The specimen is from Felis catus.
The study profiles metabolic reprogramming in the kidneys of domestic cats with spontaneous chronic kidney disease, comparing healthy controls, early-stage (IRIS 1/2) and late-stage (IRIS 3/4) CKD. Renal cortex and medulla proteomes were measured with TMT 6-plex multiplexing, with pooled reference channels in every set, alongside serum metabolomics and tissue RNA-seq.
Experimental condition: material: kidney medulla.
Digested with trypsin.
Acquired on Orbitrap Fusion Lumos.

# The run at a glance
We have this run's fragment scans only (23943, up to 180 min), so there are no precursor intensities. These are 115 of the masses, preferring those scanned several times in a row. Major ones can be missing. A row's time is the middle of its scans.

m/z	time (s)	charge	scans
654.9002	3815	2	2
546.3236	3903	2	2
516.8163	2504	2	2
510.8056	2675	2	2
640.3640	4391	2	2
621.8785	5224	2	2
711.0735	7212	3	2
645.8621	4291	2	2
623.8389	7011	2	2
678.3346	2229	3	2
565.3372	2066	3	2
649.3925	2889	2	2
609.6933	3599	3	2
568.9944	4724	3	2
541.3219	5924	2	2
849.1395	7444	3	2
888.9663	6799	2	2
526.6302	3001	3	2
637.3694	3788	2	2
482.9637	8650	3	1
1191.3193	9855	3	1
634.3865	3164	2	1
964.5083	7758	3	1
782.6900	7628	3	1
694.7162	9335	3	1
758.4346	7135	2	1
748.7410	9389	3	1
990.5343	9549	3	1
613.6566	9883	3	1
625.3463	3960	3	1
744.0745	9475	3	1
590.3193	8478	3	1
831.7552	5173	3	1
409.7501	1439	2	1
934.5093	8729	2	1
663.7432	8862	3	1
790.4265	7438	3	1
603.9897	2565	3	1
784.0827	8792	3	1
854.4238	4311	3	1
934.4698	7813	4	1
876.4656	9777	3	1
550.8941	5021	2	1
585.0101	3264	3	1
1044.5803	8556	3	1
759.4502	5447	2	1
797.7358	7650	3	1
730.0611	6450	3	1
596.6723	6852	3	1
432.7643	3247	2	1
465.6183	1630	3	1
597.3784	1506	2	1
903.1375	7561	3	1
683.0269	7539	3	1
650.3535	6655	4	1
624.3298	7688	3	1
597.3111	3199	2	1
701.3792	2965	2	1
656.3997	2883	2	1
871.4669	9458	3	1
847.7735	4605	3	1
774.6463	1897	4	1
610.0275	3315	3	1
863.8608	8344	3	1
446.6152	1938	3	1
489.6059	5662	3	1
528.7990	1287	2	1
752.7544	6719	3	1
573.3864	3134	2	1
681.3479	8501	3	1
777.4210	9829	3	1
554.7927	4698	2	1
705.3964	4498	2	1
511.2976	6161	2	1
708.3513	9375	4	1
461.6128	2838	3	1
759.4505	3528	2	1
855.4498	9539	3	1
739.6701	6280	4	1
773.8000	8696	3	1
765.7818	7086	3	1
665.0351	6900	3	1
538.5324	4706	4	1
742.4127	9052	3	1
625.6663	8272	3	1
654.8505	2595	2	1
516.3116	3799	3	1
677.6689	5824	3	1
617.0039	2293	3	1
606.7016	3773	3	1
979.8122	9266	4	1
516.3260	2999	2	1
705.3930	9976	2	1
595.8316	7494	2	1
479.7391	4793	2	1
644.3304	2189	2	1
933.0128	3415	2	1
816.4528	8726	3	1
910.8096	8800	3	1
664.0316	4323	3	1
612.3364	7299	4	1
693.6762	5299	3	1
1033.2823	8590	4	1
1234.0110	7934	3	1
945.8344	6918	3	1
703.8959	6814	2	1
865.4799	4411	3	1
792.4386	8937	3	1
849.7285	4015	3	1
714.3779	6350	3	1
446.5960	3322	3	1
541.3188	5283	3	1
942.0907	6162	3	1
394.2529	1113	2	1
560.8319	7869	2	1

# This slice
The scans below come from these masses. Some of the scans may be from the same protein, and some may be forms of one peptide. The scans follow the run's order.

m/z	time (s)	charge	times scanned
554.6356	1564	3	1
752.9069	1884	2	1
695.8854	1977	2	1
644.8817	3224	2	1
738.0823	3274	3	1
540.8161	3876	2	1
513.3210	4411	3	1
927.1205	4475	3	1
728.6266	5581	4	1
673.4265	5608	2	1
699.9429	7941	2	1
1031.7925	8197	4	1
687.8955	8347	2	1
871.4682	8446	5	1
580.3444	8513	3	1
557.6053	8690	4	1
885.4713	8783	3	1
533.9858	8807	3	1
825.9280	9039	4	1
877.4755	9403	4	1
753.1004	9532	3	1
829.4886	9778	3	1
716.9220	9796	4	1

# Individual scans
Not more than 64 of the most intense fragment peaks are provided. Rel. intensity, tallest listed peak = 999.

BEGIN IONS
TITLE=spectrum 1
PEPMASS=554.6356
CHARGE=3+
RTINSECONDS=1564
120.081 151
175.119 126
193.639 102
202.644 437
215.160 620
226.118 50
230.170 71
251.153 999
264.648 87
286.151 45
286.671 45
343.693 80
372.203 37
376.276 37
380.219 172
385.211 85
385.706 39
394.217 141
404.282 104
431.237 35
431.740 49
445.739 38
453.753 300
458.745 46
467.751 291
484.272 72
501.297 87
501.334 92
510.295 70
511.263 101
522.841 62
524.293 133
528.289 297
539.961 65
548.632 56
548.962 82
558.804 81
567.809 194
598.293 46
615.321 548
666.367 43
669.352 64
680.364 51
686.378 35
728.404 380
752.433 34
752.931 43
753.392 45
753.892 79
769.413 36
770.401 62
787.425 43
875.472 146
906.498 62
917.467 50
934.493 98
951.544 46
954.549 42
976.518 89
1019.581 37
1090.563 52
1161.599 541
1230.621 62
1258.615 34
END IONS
Putative peptide: (tmt)-RN(deam)ANTFISPQQR, 0.99
Protein: Matrix Gla protein (MGP, A0ABI7ZVR7)
Identified fragments: y1 = 175.119, y3 = 431.237, y4 = 528.289, y4++ = 264.648, y5 = 615.321, y6 = 728.404, y7 = 875.472, y8 = 976.518, y9 = 1090.563, y10 = 1161.599, b1++ = 193.639, b2 = 501.297, b2++ = 251.153, b3++ = 286.671, b4 = 686.378, b4++ = 343.693, b5 = 787.425, b5++ = 394.217, b6 = 934.493, b6++ = 467.751, b7++ = 524.293, b8++ = 567.809, b10++ = 680.364, y2-NH3 = 286.151, y4-NH3 = 511.263, y5-NH3 = 598.293, y11-H2O = 1258.615, b2-NH3 = 484.272, b4-NH3 = 669.352, b5-H2O = 769.413, b5-NH3 = 770.401, b5-H2O++ = 385.211, b5-NH3++ = 385.706, b6-NH3 = 917.467, b6-H2O++ = 458.745, b8-H2O++ = 558.804, a6 = 906.498, p-H2O+++ = 548.632, p-NH3+++ = 548.962, internal-PQ = 226.118, immonium F = 120.081, cleaved tag = 230.170

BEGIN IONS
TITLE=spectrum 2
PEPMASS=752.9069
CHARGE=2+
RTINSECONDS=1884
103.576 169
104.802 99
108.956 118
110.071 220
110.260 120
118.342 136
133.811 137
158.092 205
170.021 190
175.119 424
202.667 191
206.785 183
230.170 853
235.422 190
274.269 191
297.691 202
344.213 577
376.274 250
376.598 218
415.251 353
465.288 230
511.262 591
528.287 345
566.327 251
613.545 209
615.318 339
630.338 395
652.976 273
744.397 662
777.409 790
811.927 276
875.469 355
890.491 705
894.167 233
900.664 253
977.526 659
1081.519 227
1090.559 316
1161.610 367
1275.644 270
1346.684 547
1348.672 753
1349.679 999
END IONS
Against scan 1, this peptide measures about 157.09 Da lighter. The peaks in common include scan 1's y1, y4, y5, y7, y9 and y10. Moved by the same mass: scan 1's b2 to 344.213 (b1 here), b5 to 630.338 (b4 here), b6 to 777.409 (b5 here).
Putative peptide: (tmt)-NANTFISPQQR, 0.99
Protein: Matrix Gla protein (MGP, A0ABI7ZVR7)
Identified fragments: y1 = 175.119, y4 = 528.287, y5 = 615.318, y7 = 875.469, y9 = 1090.559, y10 = 1161.610, b1 = 344.213, b2 = 415.251, b4 = 630.338, b5 = 777.409, b6 = 890.491, b7 = 977.526, y1-NH3 = 158.092, y4-NH3 = 511.262, p-NH3++ = 744.397, cleaved tag = 230.170

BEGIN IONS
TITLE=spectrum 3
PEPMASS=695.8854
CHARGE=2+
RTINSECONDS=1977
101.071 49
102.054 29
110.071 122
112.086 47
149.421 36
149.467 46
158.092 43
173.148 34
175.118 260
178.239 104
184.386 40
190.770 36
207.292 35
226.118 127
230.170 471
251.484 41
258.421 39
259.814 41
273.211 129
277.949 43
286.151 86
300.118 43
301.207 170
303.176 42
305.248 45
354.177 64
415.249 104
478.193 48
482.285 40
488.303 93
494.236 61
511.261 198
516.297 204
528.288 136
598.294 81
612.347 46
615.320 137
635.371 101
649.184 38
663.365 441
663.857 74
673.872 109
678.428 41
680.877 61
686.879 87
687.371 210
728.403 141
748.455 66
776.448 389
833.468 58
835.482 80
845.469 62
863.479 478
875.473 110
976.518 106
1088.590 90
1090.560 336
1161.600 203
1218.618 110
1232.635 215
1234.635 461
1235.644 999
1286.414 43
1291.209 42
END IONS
Compared with scan 2, the neutral mass is about 114.04 Da lighter. Recurring here: that scan's y1, y4, y5, y7 and y9. Moved by the same mass: that scan's b2 to 301.207 (b1 here), b4 to 516.297 (b3 here), b5 to 663.365 (b4 here), b6 to 776.448 (b5 here), b7 to 863.479 (b6 here).
Putative peptide: (tmt)-ANTFISPQQR, 0.99
Protein: Matrix Gla protein (MGP, A0ABI7ZVR7)
Identified fragments: y1 = 175.118, y2 = 303.176, y4 = 528.288, y5 = 615.320, y6 = 728.403, y7 = 875.473, y8 = 976.518, y9 = 1090.560, b1 = 301.207, b2 = 415.249, b3 = 516.297, b4 = 663.365, b5 = 776.448, b6 = 863.479, b8 = 1088.590, y1-NH3 = 158.092, y2-NH3 = 286.151, y4-NH3 = 511.261, y5-NH3 = 598.294, b6-H2O = 845.469, a1 = 273.211, a3 = 488.303, a4 = 635.371, a5 = 748.455, a6 = 835.482, p-H2O++ = 686.879, p-NH3++ = 687.371, internal-PQ = 226.118, internal-PQQ = 354.177, immonium Q = 101.071, immonium R-NH3 = 112.086, cleaved tag = 230.170

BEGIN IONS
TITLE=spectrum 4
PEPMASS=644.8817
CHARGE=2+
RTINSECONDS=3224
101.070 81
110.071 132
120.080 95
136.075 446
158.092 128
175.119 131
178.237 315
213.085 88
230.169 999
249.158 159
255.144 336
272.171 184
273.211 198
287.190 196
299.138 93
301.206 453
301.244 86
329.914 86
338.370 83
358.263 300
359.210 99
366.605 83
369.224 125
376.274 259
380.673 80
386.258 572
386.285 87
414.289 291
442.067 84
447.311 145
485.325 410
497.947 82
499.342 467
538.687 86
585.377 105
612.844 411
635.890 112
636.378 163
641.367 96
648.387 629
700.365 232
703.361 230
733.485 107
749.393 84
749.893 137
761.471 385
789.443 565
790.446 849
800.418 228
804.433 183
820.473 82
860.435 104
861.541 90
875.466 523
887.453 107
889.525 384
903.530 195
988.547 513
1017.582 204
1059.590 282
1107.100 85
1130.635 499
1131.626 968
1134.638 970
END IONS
Putative peptide: (tmt)-AIAYLQQPR, 0.99
Protein: Trifunctional purine biosynthetic protein adenosine-3 (GART, A0ABI7YY15)
Identified fragments: y1 = 175.119, y2 = 272.171, y5 = 641.367, y6 = 804.433, y7 = 875.466, y8 = 988.547, b1 = 301.206, b2 = 414.289, b3 = 485.325, b4 = 648.387, b5 = 761.471, b6 = 889.525, b7 = 1017.582, y1-NH3 = 158.092, y2-NH3 = 255.144, a1 = 273.211, immonium Q = 101.070, immonium Y = 136.075, cleaved tag = 230.169

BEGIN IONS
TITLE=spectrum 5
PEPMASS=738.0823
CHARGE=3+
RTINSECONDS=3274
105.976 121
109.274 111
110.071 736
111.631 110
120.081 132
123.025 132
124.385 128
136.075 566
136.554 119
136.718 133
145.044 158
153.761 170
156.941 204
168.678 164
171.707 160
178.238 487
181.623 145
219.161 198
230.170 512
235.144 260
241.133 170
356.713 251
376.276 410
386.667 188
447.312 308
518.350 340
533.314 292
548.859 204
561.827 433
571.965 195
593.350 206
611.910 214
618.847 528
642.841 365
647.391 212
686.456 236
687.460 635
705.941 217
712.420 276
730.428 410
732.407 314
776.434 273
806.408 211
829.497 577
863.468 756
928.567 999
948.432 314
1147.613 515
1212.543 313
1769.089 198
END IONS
Putative peptide: (tmt)-AGVSVSVVHGNLSEEAAK(tmt), 0.99
Protein: coproporphyrinogen oxidase (CPOX, A0ABI7XGG9)
Identified fragments: y1 = 376.276, y2 = 447.312, y3 = 518.350, y4 = 647.391, y5 = 776.434, y6 = 863.468, y9 = 1147.613, y10++ = 642.841, b6 = 730.428, b7 = 829.497, b8 = 928.567, b9++ = 533.314, b10++ = 561.827, b11++ = 618.847, b6-H2O = 712.420, p-NH3+++ = 732.407, immonium H = 110.071, cleaved tag = 230.170

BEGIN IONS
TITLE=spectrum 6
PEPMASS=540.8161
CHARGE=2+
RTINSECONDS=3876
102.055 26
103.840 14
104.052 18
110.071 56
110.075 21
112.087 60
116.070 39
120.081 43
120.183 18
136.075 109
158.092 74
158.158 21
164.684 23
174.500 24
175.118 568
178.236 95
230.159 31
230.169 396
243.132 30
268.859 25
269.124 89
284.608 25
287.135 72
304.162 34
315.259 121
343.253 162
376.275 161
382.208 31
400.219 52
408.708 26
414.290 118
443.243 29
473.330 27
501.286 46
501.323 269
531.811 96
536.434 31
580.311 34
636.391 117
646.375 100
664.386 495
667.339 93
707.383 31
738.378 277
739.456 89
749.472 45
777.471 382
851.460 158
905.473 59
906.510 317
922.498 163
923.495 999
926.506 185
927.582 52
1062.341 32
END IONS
Putative peptide: (tmt)-LASYLER, 0.98
Protein: IF rod domain-containing protein (KRT18, A0ABI8AM73)
Identified fragments: y1 = 175.118, y2 = 304.162, y4 = 580.311, y5 = 667.339, y6 = 738.378, b1 = 343.253, b2 = 414.290, b3 = 501.323, b4 = 664.386, b5 = 777.471, b6 = 906.510, y1-NH3 = 158.092, y2-NH3 = 287.135, y3-NH3 = 400.219, b4-H2O = 646.375, a1 = 315.259, a3 = 473.330, a4 = 636.391, a5 = 749.472, p-H2O++ = 531.811, internal-LE = 243.132, immonium E = 102.055, immonium R-NH3 = 112.087, immonium Y = 136.075, cleaved tag = 230.169

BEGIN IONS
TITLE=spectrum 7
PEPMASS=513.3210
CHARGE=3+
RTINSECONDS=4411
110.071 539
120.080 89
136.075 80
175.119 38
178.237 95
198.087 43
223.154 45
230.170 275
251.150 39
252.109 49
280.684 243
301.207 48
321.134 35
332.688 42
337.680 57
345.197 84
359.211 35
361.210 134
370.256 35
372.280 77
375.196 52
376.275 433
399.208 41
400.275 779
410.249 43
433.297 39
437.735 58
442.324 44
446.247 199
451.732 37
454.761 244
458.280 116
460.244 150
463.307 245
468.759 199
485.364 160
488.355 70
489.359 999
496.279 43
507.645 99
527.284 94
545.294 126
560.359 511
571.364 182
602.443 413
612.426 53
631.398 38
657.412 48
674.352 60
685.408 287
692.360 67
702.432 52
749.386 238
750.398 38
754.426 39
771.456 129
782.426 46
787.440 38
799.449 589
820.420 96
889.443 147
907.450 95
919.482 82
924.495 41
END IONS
Putative peptide: (tmt)-DLLNNHILK(tmt), 0.99
Protein: Transforming growth factor-beta-induced protein ig-h3 (TGFBI, A0ABI7XWC1)
Identified fragments: y1 = 376.275, y2 = 489.359, y3 = 602.443, y4++ = 370.256, b1 = 345.197, b2 = 458.280, b3 = 571.364, b4 = 685.408, b5 = 799.449, b6++ = 468.759, b5-NH3 = 782.426, b6-NH3 = 919.482, b6-NH3++ = 460.244, a4 = 657.412, a5 = 771.456, p-NH3+++ = 507.645, internal-HI-CO = 223.154, internal-HI = 251.150, internal-NH = 252.109, immonium H = 110.071, cleaved tag = 230.170

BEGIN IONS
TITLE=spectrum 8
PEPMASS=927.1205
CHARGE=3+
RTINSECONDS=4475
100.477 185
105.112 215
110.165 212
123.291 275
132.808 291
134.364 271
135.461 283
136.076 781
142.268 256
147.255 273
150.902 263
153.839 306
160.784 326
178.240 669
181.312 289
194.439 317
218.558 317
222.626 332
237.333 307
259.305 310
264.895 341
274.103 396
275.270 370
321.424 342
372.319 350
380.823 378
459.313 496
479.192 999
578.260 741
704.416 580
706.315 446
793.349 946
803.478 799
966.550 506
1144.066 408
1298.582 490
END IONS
Putative peptide: unidentified

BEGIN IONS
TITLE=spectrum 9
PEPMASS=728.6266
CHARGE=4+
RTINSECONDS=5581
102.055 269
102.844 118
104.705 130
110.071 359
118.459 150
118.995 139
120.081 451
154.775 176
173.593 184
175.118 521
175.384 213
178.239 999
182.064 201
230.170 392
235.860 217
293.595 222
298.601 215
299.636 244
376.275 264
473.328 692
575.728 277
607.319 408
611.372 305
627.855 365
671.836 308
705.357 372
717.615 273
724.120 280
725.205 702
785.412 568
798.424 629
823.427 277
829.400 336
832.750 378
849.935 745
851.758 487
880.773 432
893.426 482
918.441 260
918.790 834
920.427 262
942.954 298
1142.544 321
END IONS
Putative peptide: (tmt)-EIRPNSTVQWEEVC(cam)RPWVSGPR, 0.99
Protein: Transglutaminase-like domain-containing protein (F13A1, A0ABI7ZRT8)
Identified fragments: y1 = 175.118, y7 = 798.424, y10++ = 607.319, y11++ = 671.836, y13++ = 829.400, y14++ = 893.426, y15++ = 942.954, y19++ = 1142.544, y21+++ = 851.758, b9++ = 627.855, b11++ = 785.412, b12++ = 849.935, b15+++ = 705.357, b18+++ = 832.750, b20+++ = 880.773, b3-NH3 = 611.372, p-H2O++++ = 724.120, immonium E = 102.055, cleaved tag = 230.170

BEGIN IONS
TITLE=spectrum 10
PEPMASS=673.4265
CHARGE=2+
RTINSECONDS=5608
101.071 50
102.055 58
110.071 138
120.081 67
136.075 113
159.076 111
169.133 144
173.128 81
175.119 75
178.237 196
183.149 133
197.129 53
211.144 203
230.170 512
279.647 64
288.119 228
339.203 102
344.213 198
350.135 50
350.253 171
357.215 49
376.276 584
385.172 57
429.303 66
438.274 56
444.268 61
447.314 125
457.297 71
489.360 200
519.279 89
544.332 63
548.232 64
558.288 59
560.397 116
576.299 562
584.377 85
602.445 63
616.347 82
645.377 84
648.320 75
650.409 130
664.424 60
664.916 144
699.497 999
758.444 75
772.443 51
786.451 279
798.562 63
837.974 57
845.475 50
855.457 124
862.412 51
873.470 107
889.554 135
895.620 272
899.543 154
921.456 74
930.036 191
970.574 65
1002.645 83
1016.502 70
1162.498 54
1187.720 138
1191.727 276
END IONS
Putative peptide: (tmt)-NISEIIAK(tmt), 0.99
Protein: V-type proton ATPase subunit C (ATP6V1C1, A0ABI7Y5Y2)
Identified fragments: y1 = 376.276, y2 = 447.314, y3 = 560.397, y6 = 889.554, y7 = 1002.645, b1 = 344.213, b2 = 457.297, b3 = 544.332, b5 = 786.451, b6 = 899.543, b7 = 970.574, a2 = 429.303, p-H2O++ = 664.424, p-NH3++ = 664.916, immonium E = 102.055, cleaved tag = 230.170

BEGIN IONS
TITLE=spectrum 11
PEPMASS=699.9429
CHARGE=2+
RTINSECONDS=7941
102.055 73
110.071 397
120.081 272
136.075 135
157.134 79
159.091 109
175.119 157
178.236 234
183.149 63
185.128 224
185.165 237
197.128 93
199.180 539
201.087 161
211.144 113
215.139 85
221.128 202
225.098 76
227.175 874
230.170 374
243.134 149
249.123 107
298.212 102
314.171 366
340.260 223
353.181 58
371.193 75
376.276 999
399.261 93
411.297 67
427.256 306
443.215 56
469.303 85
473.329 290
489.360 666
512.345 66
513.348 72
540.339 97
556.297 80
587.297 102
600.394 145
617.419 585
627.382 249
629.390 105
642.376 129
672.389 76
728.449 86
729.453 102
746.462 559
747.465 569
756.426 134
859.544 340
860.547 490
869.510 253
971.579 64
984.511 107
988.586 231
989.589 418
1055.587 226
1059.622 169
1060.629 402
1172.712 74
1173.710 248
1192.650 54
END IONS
Putative peptide: ILLAELEQLK(tmt), 0.99
Protein: Vimentin (VIM, A0ABI7YXG4)
Identified fragments: y1 = 376.276, y2 = 489.360, y3 = 617.419, y4 = 746.462, y5 = 859.544, y6 = 988.586, y7 = 1059.622, y8 = 1172.712, b2 = 227.175, b3 = 340.260, b4 = 411.297, b5 = 540.339, y3-NH3 = 600.394, y4-H2O = 728.449, a2 = 199.180, a5 = 512.345, internal-LLA = 298.212, internal-LAE = 314.171, internal-LEQ-H2O = 353.181, internal-LEQ = 371.193, internal-LLAE = 427.256, internal-AELE = 443.215, immonium E = 102.055, cleaved tag = 230.170

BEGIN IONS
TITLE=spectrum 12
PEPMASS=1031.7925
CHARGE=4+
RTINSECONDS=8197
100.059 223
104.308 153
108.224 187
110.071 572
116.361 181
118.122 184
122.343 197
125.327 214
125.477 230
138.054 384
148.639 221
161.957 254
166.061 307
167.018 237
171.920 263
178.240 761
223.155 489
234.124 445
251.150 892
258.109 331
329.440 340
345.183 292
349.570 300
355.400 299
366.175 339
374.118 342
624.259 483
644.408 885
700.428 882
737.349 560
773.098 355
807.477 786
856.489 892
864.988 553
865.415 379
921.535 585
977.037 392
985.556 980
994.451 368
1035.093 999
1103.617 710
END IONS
Putative peptide: LHDEEIQELQAQIQDQHVQIDVDVSK(tmt)PDLTAALR, 0.90
Protein: Vimentin (VIM, A0ABI7YXG4)
Identified fragments: y6 = 644.408, y8 = 856.489, y11++ = 700.428, y13++ = 807.477, y14++ = 864.988, y15++ = 921.535, y16++ = 985.556, y17++ = 1035.093, y18++ = 1103.617, b2 = 251.150, b3 = 366.175, b5 = 624.259, b6 = 737.349, b7 = 865.415, b8 = 994.451, y16-NH3++ = 977.037, a2 = 223.155, internal-QE = 258.109, internal-DEE = 374.118, immonium H = 110.071

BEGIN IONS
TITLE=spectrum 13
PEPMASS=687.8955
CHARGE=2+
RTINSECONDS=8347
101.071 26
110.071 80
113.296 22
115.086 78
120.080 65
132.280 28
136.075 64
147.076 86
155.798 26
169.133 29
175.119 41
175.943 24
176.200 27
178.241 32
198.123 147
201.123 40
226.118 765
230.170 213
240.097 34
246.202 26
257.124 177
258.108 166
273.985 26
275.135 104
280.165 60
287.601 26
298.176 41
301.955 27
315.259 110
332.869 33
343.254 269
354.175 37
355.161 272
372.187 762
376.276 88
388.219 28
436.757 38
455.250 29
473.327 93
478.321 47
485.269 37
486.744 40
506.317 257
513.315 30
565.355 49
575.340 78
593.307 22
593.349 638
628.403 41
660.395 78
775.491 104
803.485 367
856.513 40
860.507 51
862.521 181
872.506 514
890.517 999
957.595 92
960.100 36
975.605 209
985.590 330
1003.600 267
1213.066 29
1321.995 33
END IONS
Putative peptide: (tmt)-IYSPLSLPQQ, 0.99
Protein: ATP synthase F(0) complex subunit 8 (MT-ATP8, P48896)
Identified fragments: y1 = 147.076, y2 = 275.135, y3 = 372.187, y4 = 485.269, b1 = 343.254, b2 = 506.317, b3 = 593.349, b5 = 803.485, b6 = 890.517, b7 = 1003.600, y2-H2O = 257.124, y2-NH3 = 258.108, y3-H2O = 354.175, y3-NH3 = 355.161, b3-H2O = 575.340, b6-H2O = 872.506, b7-H2O = 985.590, a1 = 315.259, a2 = 478.321, a3 = 565.355, a5 = 775.491, a6 = 862.521, a7 = 975.605, internal-PQ-CO = 198.123, internal-LS = 201.123, internal-PQ = 226.118, internal-SPL-H2O = 280.165, internal-SPL = 298.176, immonium Q = 101.071, immonium Y = 136.075, cleaved tag = 230.170

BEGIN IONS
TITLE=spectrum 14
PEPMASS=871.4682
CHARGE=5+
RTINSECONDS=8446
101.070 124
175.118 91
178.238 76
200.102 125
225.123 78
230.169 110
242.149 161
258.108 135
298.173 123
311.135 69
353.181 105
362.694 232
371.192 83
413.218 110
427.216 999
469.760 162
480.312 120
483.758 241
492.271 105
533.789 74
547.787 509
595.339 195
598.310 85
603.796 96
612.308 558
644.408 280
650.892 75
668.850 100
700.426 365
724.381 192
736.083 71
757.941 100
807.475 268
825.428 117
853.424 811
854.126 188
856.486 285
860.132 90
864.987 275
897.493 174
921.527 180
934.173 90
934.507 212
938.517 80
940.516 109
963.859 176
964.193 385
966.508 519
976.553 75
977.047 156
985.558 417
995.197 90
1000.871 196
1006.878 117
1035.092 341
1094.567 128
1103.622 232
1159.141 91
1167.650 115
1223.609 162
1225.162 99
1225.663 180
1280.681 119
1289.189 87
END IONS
Compared with scan 12, the neutral mass is about 229.16 Da heavier. The peaks in common include that scan's y8, y11++, y13++, y14++, y15++, y16++, y17++ and y18++. Shifted by that mass: that scan's b2 to 480.312, b3 to 595.339, b5 to 853.424, b6 to 966.508, b7 to 1094.567.
Putative peptide: (tmt)-LHDEEIQELQAQIQDQHVQIDVDVSK(tmt)PDLTAALR, 0.99
Protein: Vimentin (VIM, A0ABI7YXG4)
Identified fragments: y1 = 175.118, y6 = 644.408, y8 = 856.486, y10++ = 650.892, y11++ = 700.426, y12++ = 757.941, y13++ = 807.475, y14++ = 864.987, y15++ = 921.527, y16++ = 985.558, y17++ = 1035.092, y18++ = 1103.622, y18+++ = 736.083, y19++ = 1167.650, y20++ = 1225.162, y21++ = 1289.189, y22+++ = 897.493, y24+++ = 963.859, b2 = 480.312, b3 = 595.339, b3++ = 298.173, b4 = 724.381, b4++ = 362.694, b5 = 853.424, b5++ = 427.216, b6 = 966.508, b6++ = 483.758, b7 = 1094.567, b7++ = 547.787, b8 = 1223.609, b8++ = 612.308, b9++ = 668.850, y16-H2O++ = 976.553, y16-NH3++ = 977.047, y19-NH3++ = 1159.141, y21-NH3++ = 1280.681, b8-NH3++ = 603.796, a5 = 825.428, a6 = 938.517, internal-QA = 200.102, internal-IQ = 242.149, internal-QE = 258.108, internal-EIQ-H2O = 353.181, internal-EIQ = 371.192, immonium Q = 101.070, cleaved tag = 230.169, y24+++ isotope = 964.193, y20++ isotope = 1225.663

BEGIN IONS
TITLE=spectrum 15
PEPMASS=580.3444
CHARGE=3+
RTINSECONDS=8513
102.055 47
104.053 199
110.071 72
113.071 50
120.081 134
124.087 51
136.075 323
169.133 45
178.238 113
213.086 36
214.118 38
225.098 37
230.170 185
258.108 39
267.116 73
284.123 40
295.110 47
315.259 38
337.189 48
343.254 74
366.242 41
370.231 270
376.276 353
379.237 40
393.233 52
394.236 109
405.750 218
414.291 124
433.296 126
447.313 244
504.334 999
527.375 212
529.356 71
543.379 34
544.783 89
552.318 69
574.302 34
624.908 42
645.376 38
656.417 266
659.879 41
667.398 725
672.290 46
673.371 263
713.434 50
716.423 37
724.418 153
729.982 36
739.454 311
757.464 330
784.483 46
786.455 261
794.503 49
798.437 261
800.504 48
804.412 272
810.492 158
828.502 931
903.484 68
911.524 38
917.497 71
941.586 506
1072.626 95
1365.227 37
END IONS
Putative peptide: (tmt)-LALETALMYGAK(tmt), 0.99
Protein: Transglutaminase-like domain-containing protein (F13A1, A0ABI7ZRT8)
Identified fragments: y1 = 376.276, y2 = 447.313, y3 = 504.334, y4 = 667.398, y5 = 798.437, y6 = 911.524, b1 = 343.254, b2 = 414.291, b3 = 527.375, b4 = 656.417, b5 = 757.464, b6 = 828.502, b7 = 941.586, b8 = 1072.626, b5-H2O = 739.454, b6-H2O = 810.492, a1 = 315.259, a6 = 800.504, internal-MY-CO = 267.116, internal-MY = 295.110, immonium E = 102.055, immonium M = 104.053, immonium Y = 136.075, cleaved tag = 230.170

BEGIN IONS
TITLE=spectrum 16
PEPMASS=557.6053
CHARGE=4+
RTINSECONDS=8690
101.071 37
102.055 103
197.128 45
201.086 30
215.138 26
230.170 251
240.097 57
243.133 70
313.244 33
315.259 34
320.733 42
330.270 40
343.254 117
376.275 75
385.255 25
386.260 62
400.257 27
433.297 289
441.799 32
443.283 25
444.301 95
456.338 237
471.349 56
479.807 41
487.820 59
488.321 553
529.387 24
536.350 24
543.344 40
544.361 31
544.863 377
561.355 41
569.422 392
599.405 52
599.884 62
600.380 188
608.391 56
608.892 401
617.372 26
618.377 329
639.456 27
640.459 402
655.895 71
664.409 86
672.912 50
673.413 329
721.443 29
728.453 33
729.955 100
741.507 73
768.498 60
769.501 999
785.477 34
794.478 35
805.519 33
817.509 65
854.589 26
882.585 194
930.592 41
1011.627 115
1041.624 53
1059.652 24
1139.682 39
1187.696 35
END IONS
Putative peptide: (tmt)-ILLAELEQLK(tmt)GQGK(tmt), 0.99
Protein: Vimentin (VIM, A0ABI7YXG4)
Identified fragments: y1 = 376.275, y2 = 433.297, y3 = 561.355, y4 = 618.377, y5++ = 488.321, y6++ = 544.863, y7++ = 608.892, y8++ = 673.413, y9++ = 729.955, y10++ = 794.478, b1 = 343.254, b2 = 456.338, b3 = 569.422, b4 = 640.459, b5 = 769.501, b6 = 882.585, b7 = 1011.627, b8 = 1139.682, b10++ = 805.519, y3-H2O = 543.344, y5-NH3++ = 479.807, y6-NH3++ = 536.350, y7-NH3++ = 600.380, y8-H2O++ = 664.409, y9-NH3++ = 721.443, y10-H2O++ = 785.477, a1 = 315.259, a5 = 741.507, a6 = 854.589, internal-AE = 201.086, internal-EL-CO = 215.138, internal-EL = 243.133, internal-LK(tmt) = 471.349, internal-QLK(tmt) = 599.405, internal-EQLK(tmt) = 728.453, immonium Q = 101.071, immonium E = 102.055, cleaved tag = 230.170

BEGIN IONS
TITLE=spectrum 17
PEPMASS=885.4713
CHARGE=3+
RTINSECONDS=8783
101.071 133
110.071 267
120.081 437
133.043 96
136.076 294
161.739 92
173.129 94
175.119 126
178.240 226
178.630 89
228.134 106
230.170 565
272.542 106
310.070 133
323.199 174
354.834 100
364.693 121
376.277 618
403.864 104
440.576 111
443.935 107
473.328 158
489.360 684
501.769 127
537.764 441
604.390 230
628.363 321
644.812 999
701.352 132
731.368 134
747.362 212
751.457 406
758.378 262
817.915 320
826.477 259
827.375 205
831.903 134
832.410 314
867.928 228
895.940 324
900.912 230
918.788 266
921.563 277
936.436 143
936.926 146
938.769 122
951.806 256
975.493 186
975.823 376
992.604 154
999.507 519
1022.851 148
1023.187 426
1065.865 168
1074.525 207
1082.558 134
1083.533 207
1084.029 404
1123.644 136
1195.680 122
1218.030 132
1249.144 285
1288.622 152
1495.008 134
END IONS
Putative peptide: (tmt)-ATSRPGC(cam)DVDLGGFAGLFDLK(tmt), 0.99
Protein: Trifunctional purine biosynthetic protein adenosine-3 (GART, A0ABI7YY15)
Identified fragments: y1 = 376.277, y2 = 489.360, y3 = 604.390, y4 = 751.457, y6 = 921.563, y7 = 992.604, b4++ = 323.199, b8 = 1074.525, b8++ = 537.764, b10 = 1288.622, b10++ = 644.812, b11++ = 701.352, b13++ = 758.378, b14++ = 831.903, b16++ = 895.940, b19++ = 1083.533, b4-NH3 = 628.363, internal-LGG = 228.134, immonium F = 120.081, immonium C(cam) = 133.043, cleaved tag = 230.170, b19++ isotope = 1084.029

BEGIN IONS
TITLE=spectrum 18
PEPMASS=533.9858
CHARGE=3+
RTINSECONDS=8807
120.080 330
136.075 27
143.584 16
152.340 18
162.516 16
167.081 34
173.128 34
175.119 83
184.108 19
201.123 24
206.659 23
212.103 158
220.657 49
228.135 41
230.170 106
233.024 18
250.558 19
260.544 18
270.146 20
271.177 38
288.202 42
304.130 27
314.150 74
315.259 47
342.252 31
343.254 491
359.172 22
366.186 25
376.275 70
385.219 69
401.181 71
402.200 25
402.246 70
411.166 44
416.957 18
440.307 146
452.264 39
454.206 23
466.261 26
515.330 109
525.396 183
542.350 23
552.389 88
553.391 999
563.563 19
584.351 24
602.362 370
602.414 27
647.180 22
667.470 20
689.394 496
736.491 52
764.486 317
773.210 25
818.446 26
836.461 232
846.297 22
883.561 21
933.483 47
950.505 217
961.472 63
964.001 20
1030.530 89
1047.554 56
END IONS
Putative peptide: (tmt)-LPLPNFSSLNLR, 0.99
Protein: Vimentin (VIM, A0ABI7YXG4)
Identified fragments: y1 = 175.119, y2 = 288.202, y3 = 402.246, y4 = 515.330, y5 = 602.362, y6 = 689.394, y7 = 836.461, y8 = 950.505, y9 = 1047.554, b1 = 343.254, b2 = 440.307, b3 = 553.391, b5 = 764.486, y2-NH3 = 271.177, y3-NH3 = 385.219, y5-H2O = 584.351, y7-H2O = 818.446, y8-NH3 = 933.483, y9-NH3 = 1030.530, a1 = 315.259, a3 = 525.396, a5 = 736.491, internal-SL-CO = 173.128, internal-PN-CO = 184.108, internal-SL = 201.123, internal-PN = 212.103, internal-LN = 228.135, internal-PNF = 359.172, internal-SSLN = 402.200, immonium F = 120.080, cleaved tag = 230.170

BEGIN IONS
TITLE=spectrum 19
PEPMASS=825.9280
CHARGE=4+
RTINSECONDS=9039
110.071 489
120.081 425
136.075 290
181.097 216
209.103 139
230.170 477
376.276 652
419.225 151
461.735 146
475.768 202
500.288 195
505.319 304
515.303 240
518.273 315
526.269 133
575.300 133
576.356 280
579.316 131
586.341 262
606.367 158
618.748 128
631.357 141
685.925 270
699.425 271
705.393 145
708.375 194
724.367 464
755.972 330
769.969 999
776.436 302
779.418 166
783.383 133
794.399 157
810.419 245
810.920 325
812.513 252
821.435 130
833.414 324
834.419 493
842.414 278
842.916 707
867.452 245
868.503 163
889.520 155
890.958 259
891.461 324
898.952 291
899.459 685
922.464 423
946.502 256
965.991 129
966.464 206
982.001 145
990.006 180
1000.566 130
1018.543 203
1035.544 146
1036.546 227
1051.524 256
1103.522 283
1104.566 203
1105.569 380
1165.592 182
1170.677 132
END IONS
Putative peptide: (tmt)-YWSQQIEESTTVITSQTAEIAEAEK(tmt), 0.90
Protein: IF rod domain-containing protein (KRT18, A0ABI8AM73)
Identified fragments: y1 = 376.276, y2 = 505.319, y3 = 576.356, y4 = 705.393, y5 = 776.436, y6 = 889.520, b2 = 579.316, b4 = 794.399, b5 = 922.464, b6 = 1035.544, immonium Y = 136.075, cleaved tag = 230.170

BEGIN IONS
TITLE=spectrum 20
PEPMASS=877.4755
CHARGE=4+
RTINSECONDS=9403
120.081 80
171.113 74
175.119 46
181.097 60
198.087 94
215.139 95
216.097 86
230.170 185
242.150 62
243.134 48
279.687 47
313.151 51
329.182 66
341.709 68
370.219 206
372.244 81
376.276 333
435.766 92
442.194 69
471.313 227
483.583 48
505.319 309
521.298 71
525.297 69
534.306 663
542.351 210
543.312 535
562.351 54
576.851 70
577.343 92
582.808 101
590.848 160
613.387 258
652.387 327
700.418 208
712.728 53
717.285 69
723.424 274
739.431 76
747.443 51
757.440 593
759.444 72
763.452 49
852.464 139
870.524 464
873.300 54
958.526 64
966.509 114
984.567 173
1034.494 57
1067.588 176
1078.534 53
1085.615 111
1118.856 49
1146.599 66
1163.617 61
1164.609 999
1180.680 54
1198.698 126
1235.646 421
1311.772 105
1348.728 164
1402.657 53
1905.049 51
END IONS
Putative peptide: (tmt)-AAVAASGLNTLLEGDGQFTLLAPTNEAFEK(tmt), 0.99
Protein: Transforming growth factor-beta-induced protein ig-h3 (TGFBI, A0ABI7XWC1)
Identified fragments: y1 = 376.276, y2 = 505.319, y3 = 652.387, y4 = 723.424, y5 = 852.464, y6 = 966.509, y8 = 1164.609, y8++ = 582.808, y9 = 1235.646, y10 = 1348.728, b2 = 372.244, b3 = 471.313, b4 = 542.351, b5 = 613.387, b6 = 700.418, b7 = 757.440, b8 = 870.524, b9 = 984.567, b10 = 1085.615, b11 = 1198.698, b12 = 1311.772, y8-H2O = 1146.599, b7-H2O = 739.431, b11-H2O = 1180.680, internal-AV = 171.113, internal-NT-H2O = 198.087, internal-TL = 215.139, internal-NT = 216.097, internal-AVA = 242.150, internal-LE = 243.134, internal-PTN = 313.151, internal-LNT = 329.182, internal-PTNE = 442.194, immonium F = 120.081, cleaved tag = 230.170

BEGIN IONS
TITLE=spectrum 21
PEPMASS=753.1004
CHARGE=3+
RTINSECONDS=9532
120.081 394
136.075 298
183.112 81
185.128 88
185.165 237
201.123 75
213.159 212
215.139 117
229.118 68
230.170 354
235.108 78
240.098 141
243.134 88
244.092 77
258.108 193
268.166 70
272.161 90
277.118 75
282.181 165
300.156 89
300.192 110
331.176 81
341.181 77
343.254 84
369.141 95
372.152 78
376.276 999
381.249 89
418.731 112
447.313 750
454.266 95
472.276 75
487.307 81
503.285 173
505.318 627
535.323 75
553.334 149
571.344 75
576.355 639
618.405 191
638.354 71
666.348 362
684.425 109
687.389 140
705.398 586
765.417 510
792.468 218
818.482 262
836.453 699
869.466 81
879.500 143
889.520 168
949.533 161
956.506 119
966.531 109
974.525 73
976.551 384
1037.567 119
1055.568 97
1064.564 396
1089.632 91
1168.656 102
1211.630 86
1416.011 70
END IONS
Putative peptide: VLSVTAIQENLISALEEAK(tmt), 0.99
Protein: Trifunctional purine biosynthetic protein adenosine-3 (GART, A0ABI7YY15)
Identified fragments: y1 = 376.276, y2 = 447.313, y3 = 576.355, y4 = 705.398, y5 = 818.482, y6 = 889.520, y7 = 976.551, y8 = 1089.632, y14++ = 879.500, b2 = 213.159, b3 = 300.192, b6 = 571.344, b7 = 684.425, b10 = 1055.568, b11 = 1168.656, y4-H2O = 687.389, b3-H2O = 282.181, b4-H2O = 381.249, b6-H2O = 553.334, b10-H2O = 1037.567, a2 = 185.165, internal-LS-H2O = 183.112, internal-AI = 185.128, internal-LS = 201.123, internal-LE-CO = 215.139, internal-QE-H2O = 240.098, internal-LE = 243.134, internal-EN = 244.092, internal-QE = 258.108, internal-VTA = 272.161, internal-QEN = 372.152, cleaved tag = 230.170

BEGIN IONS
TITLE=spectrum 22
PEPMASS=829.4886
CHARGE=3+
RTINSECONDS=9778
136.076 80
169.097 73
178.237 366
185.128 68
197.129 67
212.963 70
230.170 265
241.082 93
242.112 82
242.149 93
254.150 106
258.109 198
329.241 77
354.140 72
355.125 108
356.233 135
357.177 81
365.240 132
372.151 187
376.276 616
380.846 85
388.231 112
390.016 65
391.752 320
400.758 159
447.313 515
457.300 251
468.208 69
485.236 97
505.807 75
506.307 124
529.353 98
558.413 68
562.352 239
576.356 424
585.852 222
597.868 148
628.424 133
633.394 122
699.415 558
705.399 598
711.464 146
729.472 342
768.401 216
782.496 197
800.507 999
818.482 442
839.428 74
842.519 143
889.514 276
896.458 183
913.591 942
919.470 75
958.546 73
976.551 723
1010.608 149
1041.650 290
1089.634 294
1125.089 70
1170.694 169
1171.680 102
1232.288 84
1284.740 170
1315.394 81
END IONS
Against scan 21, this peptide measures about 229.16 Da heavier. Recurring here: scan 21's y1, y2, y3, y4, y5, y6, y7 and y8. Moved by the same mass: that scan's b3 to 529.353, b6 to 800.507, b7 to 913.591, b10 to 1284.740.
Putative peptide: (tmt)-VLSVTAIQENLISALEEAK(tmt), 0.99
Protein: Trifunctional purine biosynthetic protein adenosine-3 (GART, A0ABI7YY15)
Identified fragments: y1 = 376.276, y2 = 447.313, y3 = 576.356, y4 = 705.399, y5 = 818.482, y6 = 889.514, y7 = 976.551, y8 = 1089.634, b1 = 329.241, b3 = 529.353, b4 = 628.424, b5 = 729.472, b6 = 800.507, b7 = 913.591, b8 = 1041.650, b9 = 1170.694, b10 = 1284.740, y7-H2O = 958.546, b5-H2O = 711.464, b6-H2O = 782.496, internal-AI = 185.128, internal-IQ = 242.149, internal-QE = 258.109, internal-QEN-H2O = 354.140, internal-ENL = 357.177, internal-QEN = 372.151, internal-IQEN = 485.236, cleaved tag = 230.170

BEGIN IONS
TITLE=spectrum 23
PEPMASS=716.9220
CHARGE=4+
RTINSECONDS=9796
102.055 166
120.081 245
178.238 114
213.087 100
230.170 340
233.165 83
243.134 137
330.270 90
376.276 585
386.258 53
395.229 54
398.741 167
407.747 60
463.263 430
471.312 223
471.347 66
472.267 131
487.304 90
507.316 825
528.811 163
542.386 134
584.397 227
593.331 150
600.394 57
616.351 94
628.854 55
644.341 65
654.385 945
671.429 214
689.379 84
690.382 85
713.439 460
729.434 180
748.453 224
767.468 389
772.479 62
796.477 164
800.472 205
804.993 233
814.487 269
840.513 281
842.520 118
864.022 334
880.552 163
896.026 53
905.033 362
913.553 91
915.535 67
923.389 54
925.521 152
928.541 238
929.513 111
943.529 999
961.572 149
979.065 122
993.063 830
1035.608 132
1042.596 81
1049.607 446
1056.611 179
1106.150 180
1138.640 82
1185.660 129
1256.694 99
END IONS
Putative peptide: (tmt)-LQLETEIEALK(tmt)EELLFMK(tmt), 0.99
Protein: IF rod domain-containing protein (KRT18, A0ABI8AM73)
Identified fragments: y1 = 376.276, y2 = 507.316, y3 = 654.385, y4 = 767.468, y5 = 880.552, y7 = 1138.640, y8++ = 748.453, y9++ = 804.993, y10++ = 840.513, y11++ = 905.033, y12++ = 961.572, b2 = 471.312, b3 = 584.397, b4 = 713.439, b5 = 814.487, b6 = 943.529, b7 = 1056.611, b8 = 1185.660, b9 = 1256.694, b11++ = 864.022, b12++ = 928.541, b13++ = 993.063, b14++ = 1049.607, b15++ = 1106.150, y11-H2O++ = 896.026, b5-H2O = 796.477, b6-H2O = 925.521, a6 = 915.535, internal-LE = 243.134, internal-LK(tmt) = 471.347, internal-K(tmt)E = 487.304, internal-ALK(tmt) = 542.386, internal-LK(tmt)E = 600.394, internal-K(tmt)EE = 616.351, internal-EALK(tmt) = 671.429, internal-LK(tmt)EE = 729.434, immonium E = 102.055, immonium F = 120.081, cleaved tag = 230.170

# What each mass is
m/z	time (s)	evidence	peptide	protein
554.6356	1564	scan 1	(tmt)-RN(deam)ANTFISPQQR	MGP
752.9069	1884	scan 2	(tmt)-NANTFISPQQR	MGP
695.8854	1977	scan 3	(tmt)-ANTFISPQQR	MGP
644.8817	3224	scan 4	(tmt)-AIAYLQQPR	GART
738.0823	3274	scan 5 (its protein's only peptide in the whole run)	(tmt)-AGVSVSVVHGNLSEEAAK(tmt)	CPOX (rests on one peptide)
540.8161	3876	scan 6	(tmt)-LASYLER	KRT18
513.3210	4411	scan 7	(tmt)-DLLNNHILK(tmt)	TGFBI
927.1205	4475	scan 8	unknown	-
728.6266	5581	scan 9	(tmt)-EIRPNSTVQWEEVC(cam)RPWVSGPR	F13A1
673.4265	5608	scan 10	(tmt)-NISEIIAK(tmt)	ATP6V1C1
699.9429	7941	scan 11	ILLAELEQLK(tmt)	VIM
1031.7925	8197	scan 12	LHDEEIQELQAQIQDQHVQIDVDVSK(tmt)PDLTAALR	VIM
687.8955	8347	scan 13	(tmt)-IYSPLSLPQQ	MT-ATP8
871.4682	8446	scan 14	(tmt)-LHDEEIQELQAQIQDQHVQIDVDVSK(tmt)PDLTAALR	VIM
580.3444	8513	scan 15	(tmt)-LALETALMYGAK(tmt)	F13A1
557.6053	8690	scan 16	(tmt)-ILLAELEQLK(tmt)GQGK(tmt)	VIM
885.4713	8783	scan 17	(tmt)-ATSRPGC(cam)DVDLGGFAGLFDLK(tmt)	GART
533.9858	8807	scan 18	(tmt)-LPLPNFSSLNLR	VIM
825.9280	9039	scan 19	(tmt)-YWSQQIEESTTVITSQTAEIAEAEK(tmt)	KRT18
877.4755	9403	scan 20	(tmt)-AAVAASGLNTLLEGDGQFTLLAPTNEAFEK(tmt)	TGFBI
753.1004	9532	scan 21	VLSVTAIQENLISALEEAK(tmt)	GART
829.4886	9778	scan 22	(tmt)-VLSVTAIQENLISALEEAK(tmt)	GART
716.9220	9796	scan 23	(tmt)-LQLETEIEALK(tmt)EELLFMK(tmt)	KRT18

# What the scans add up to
- Scans 1, 2 and 3: 3 peptides of Matrix Gla protein (MGP, A0ABI7ZVR7). These scans cover residues 150-161 of its 215 residues.
- Scans 4, 17, 21 and 22: 3 peptides of Trifunctional purine biosynthetic protein adenosine-3 (GART, A0ABI7YY15). These scans cover residues 386-404, 425-433 and 460-480 of its 1009 residues.
- Scans 6, 19 and 23: 3 peptides of IF rod domain-containing protein (KRT18, A0ABI8AM73). These scans cover residues 91-97, 197-214 and 270-294 of its 430 residues.
- Scans 7 and 20: 2 peptides of Transforming growth factor-beta-induced protein ig-h3 (TGFBI, A0ABI7XWC1). These scans cover residues 258-287 and 305-313 of its 689 residues.
- Scans 9 and 15: 2 peptides of Transglutaminase-like domain-containing protein (F13A1, A0ABI7ZRT8). These scans cover residues 493-504 and 683-704 of its 732 residues.
- Scans 11, 12, 14, 16 and 18: 4 peptides of Vimentin (VIM, A0ABI7YXG4). These scans cover residues 130-143, 237-270 and 413-424 of its 466 residues.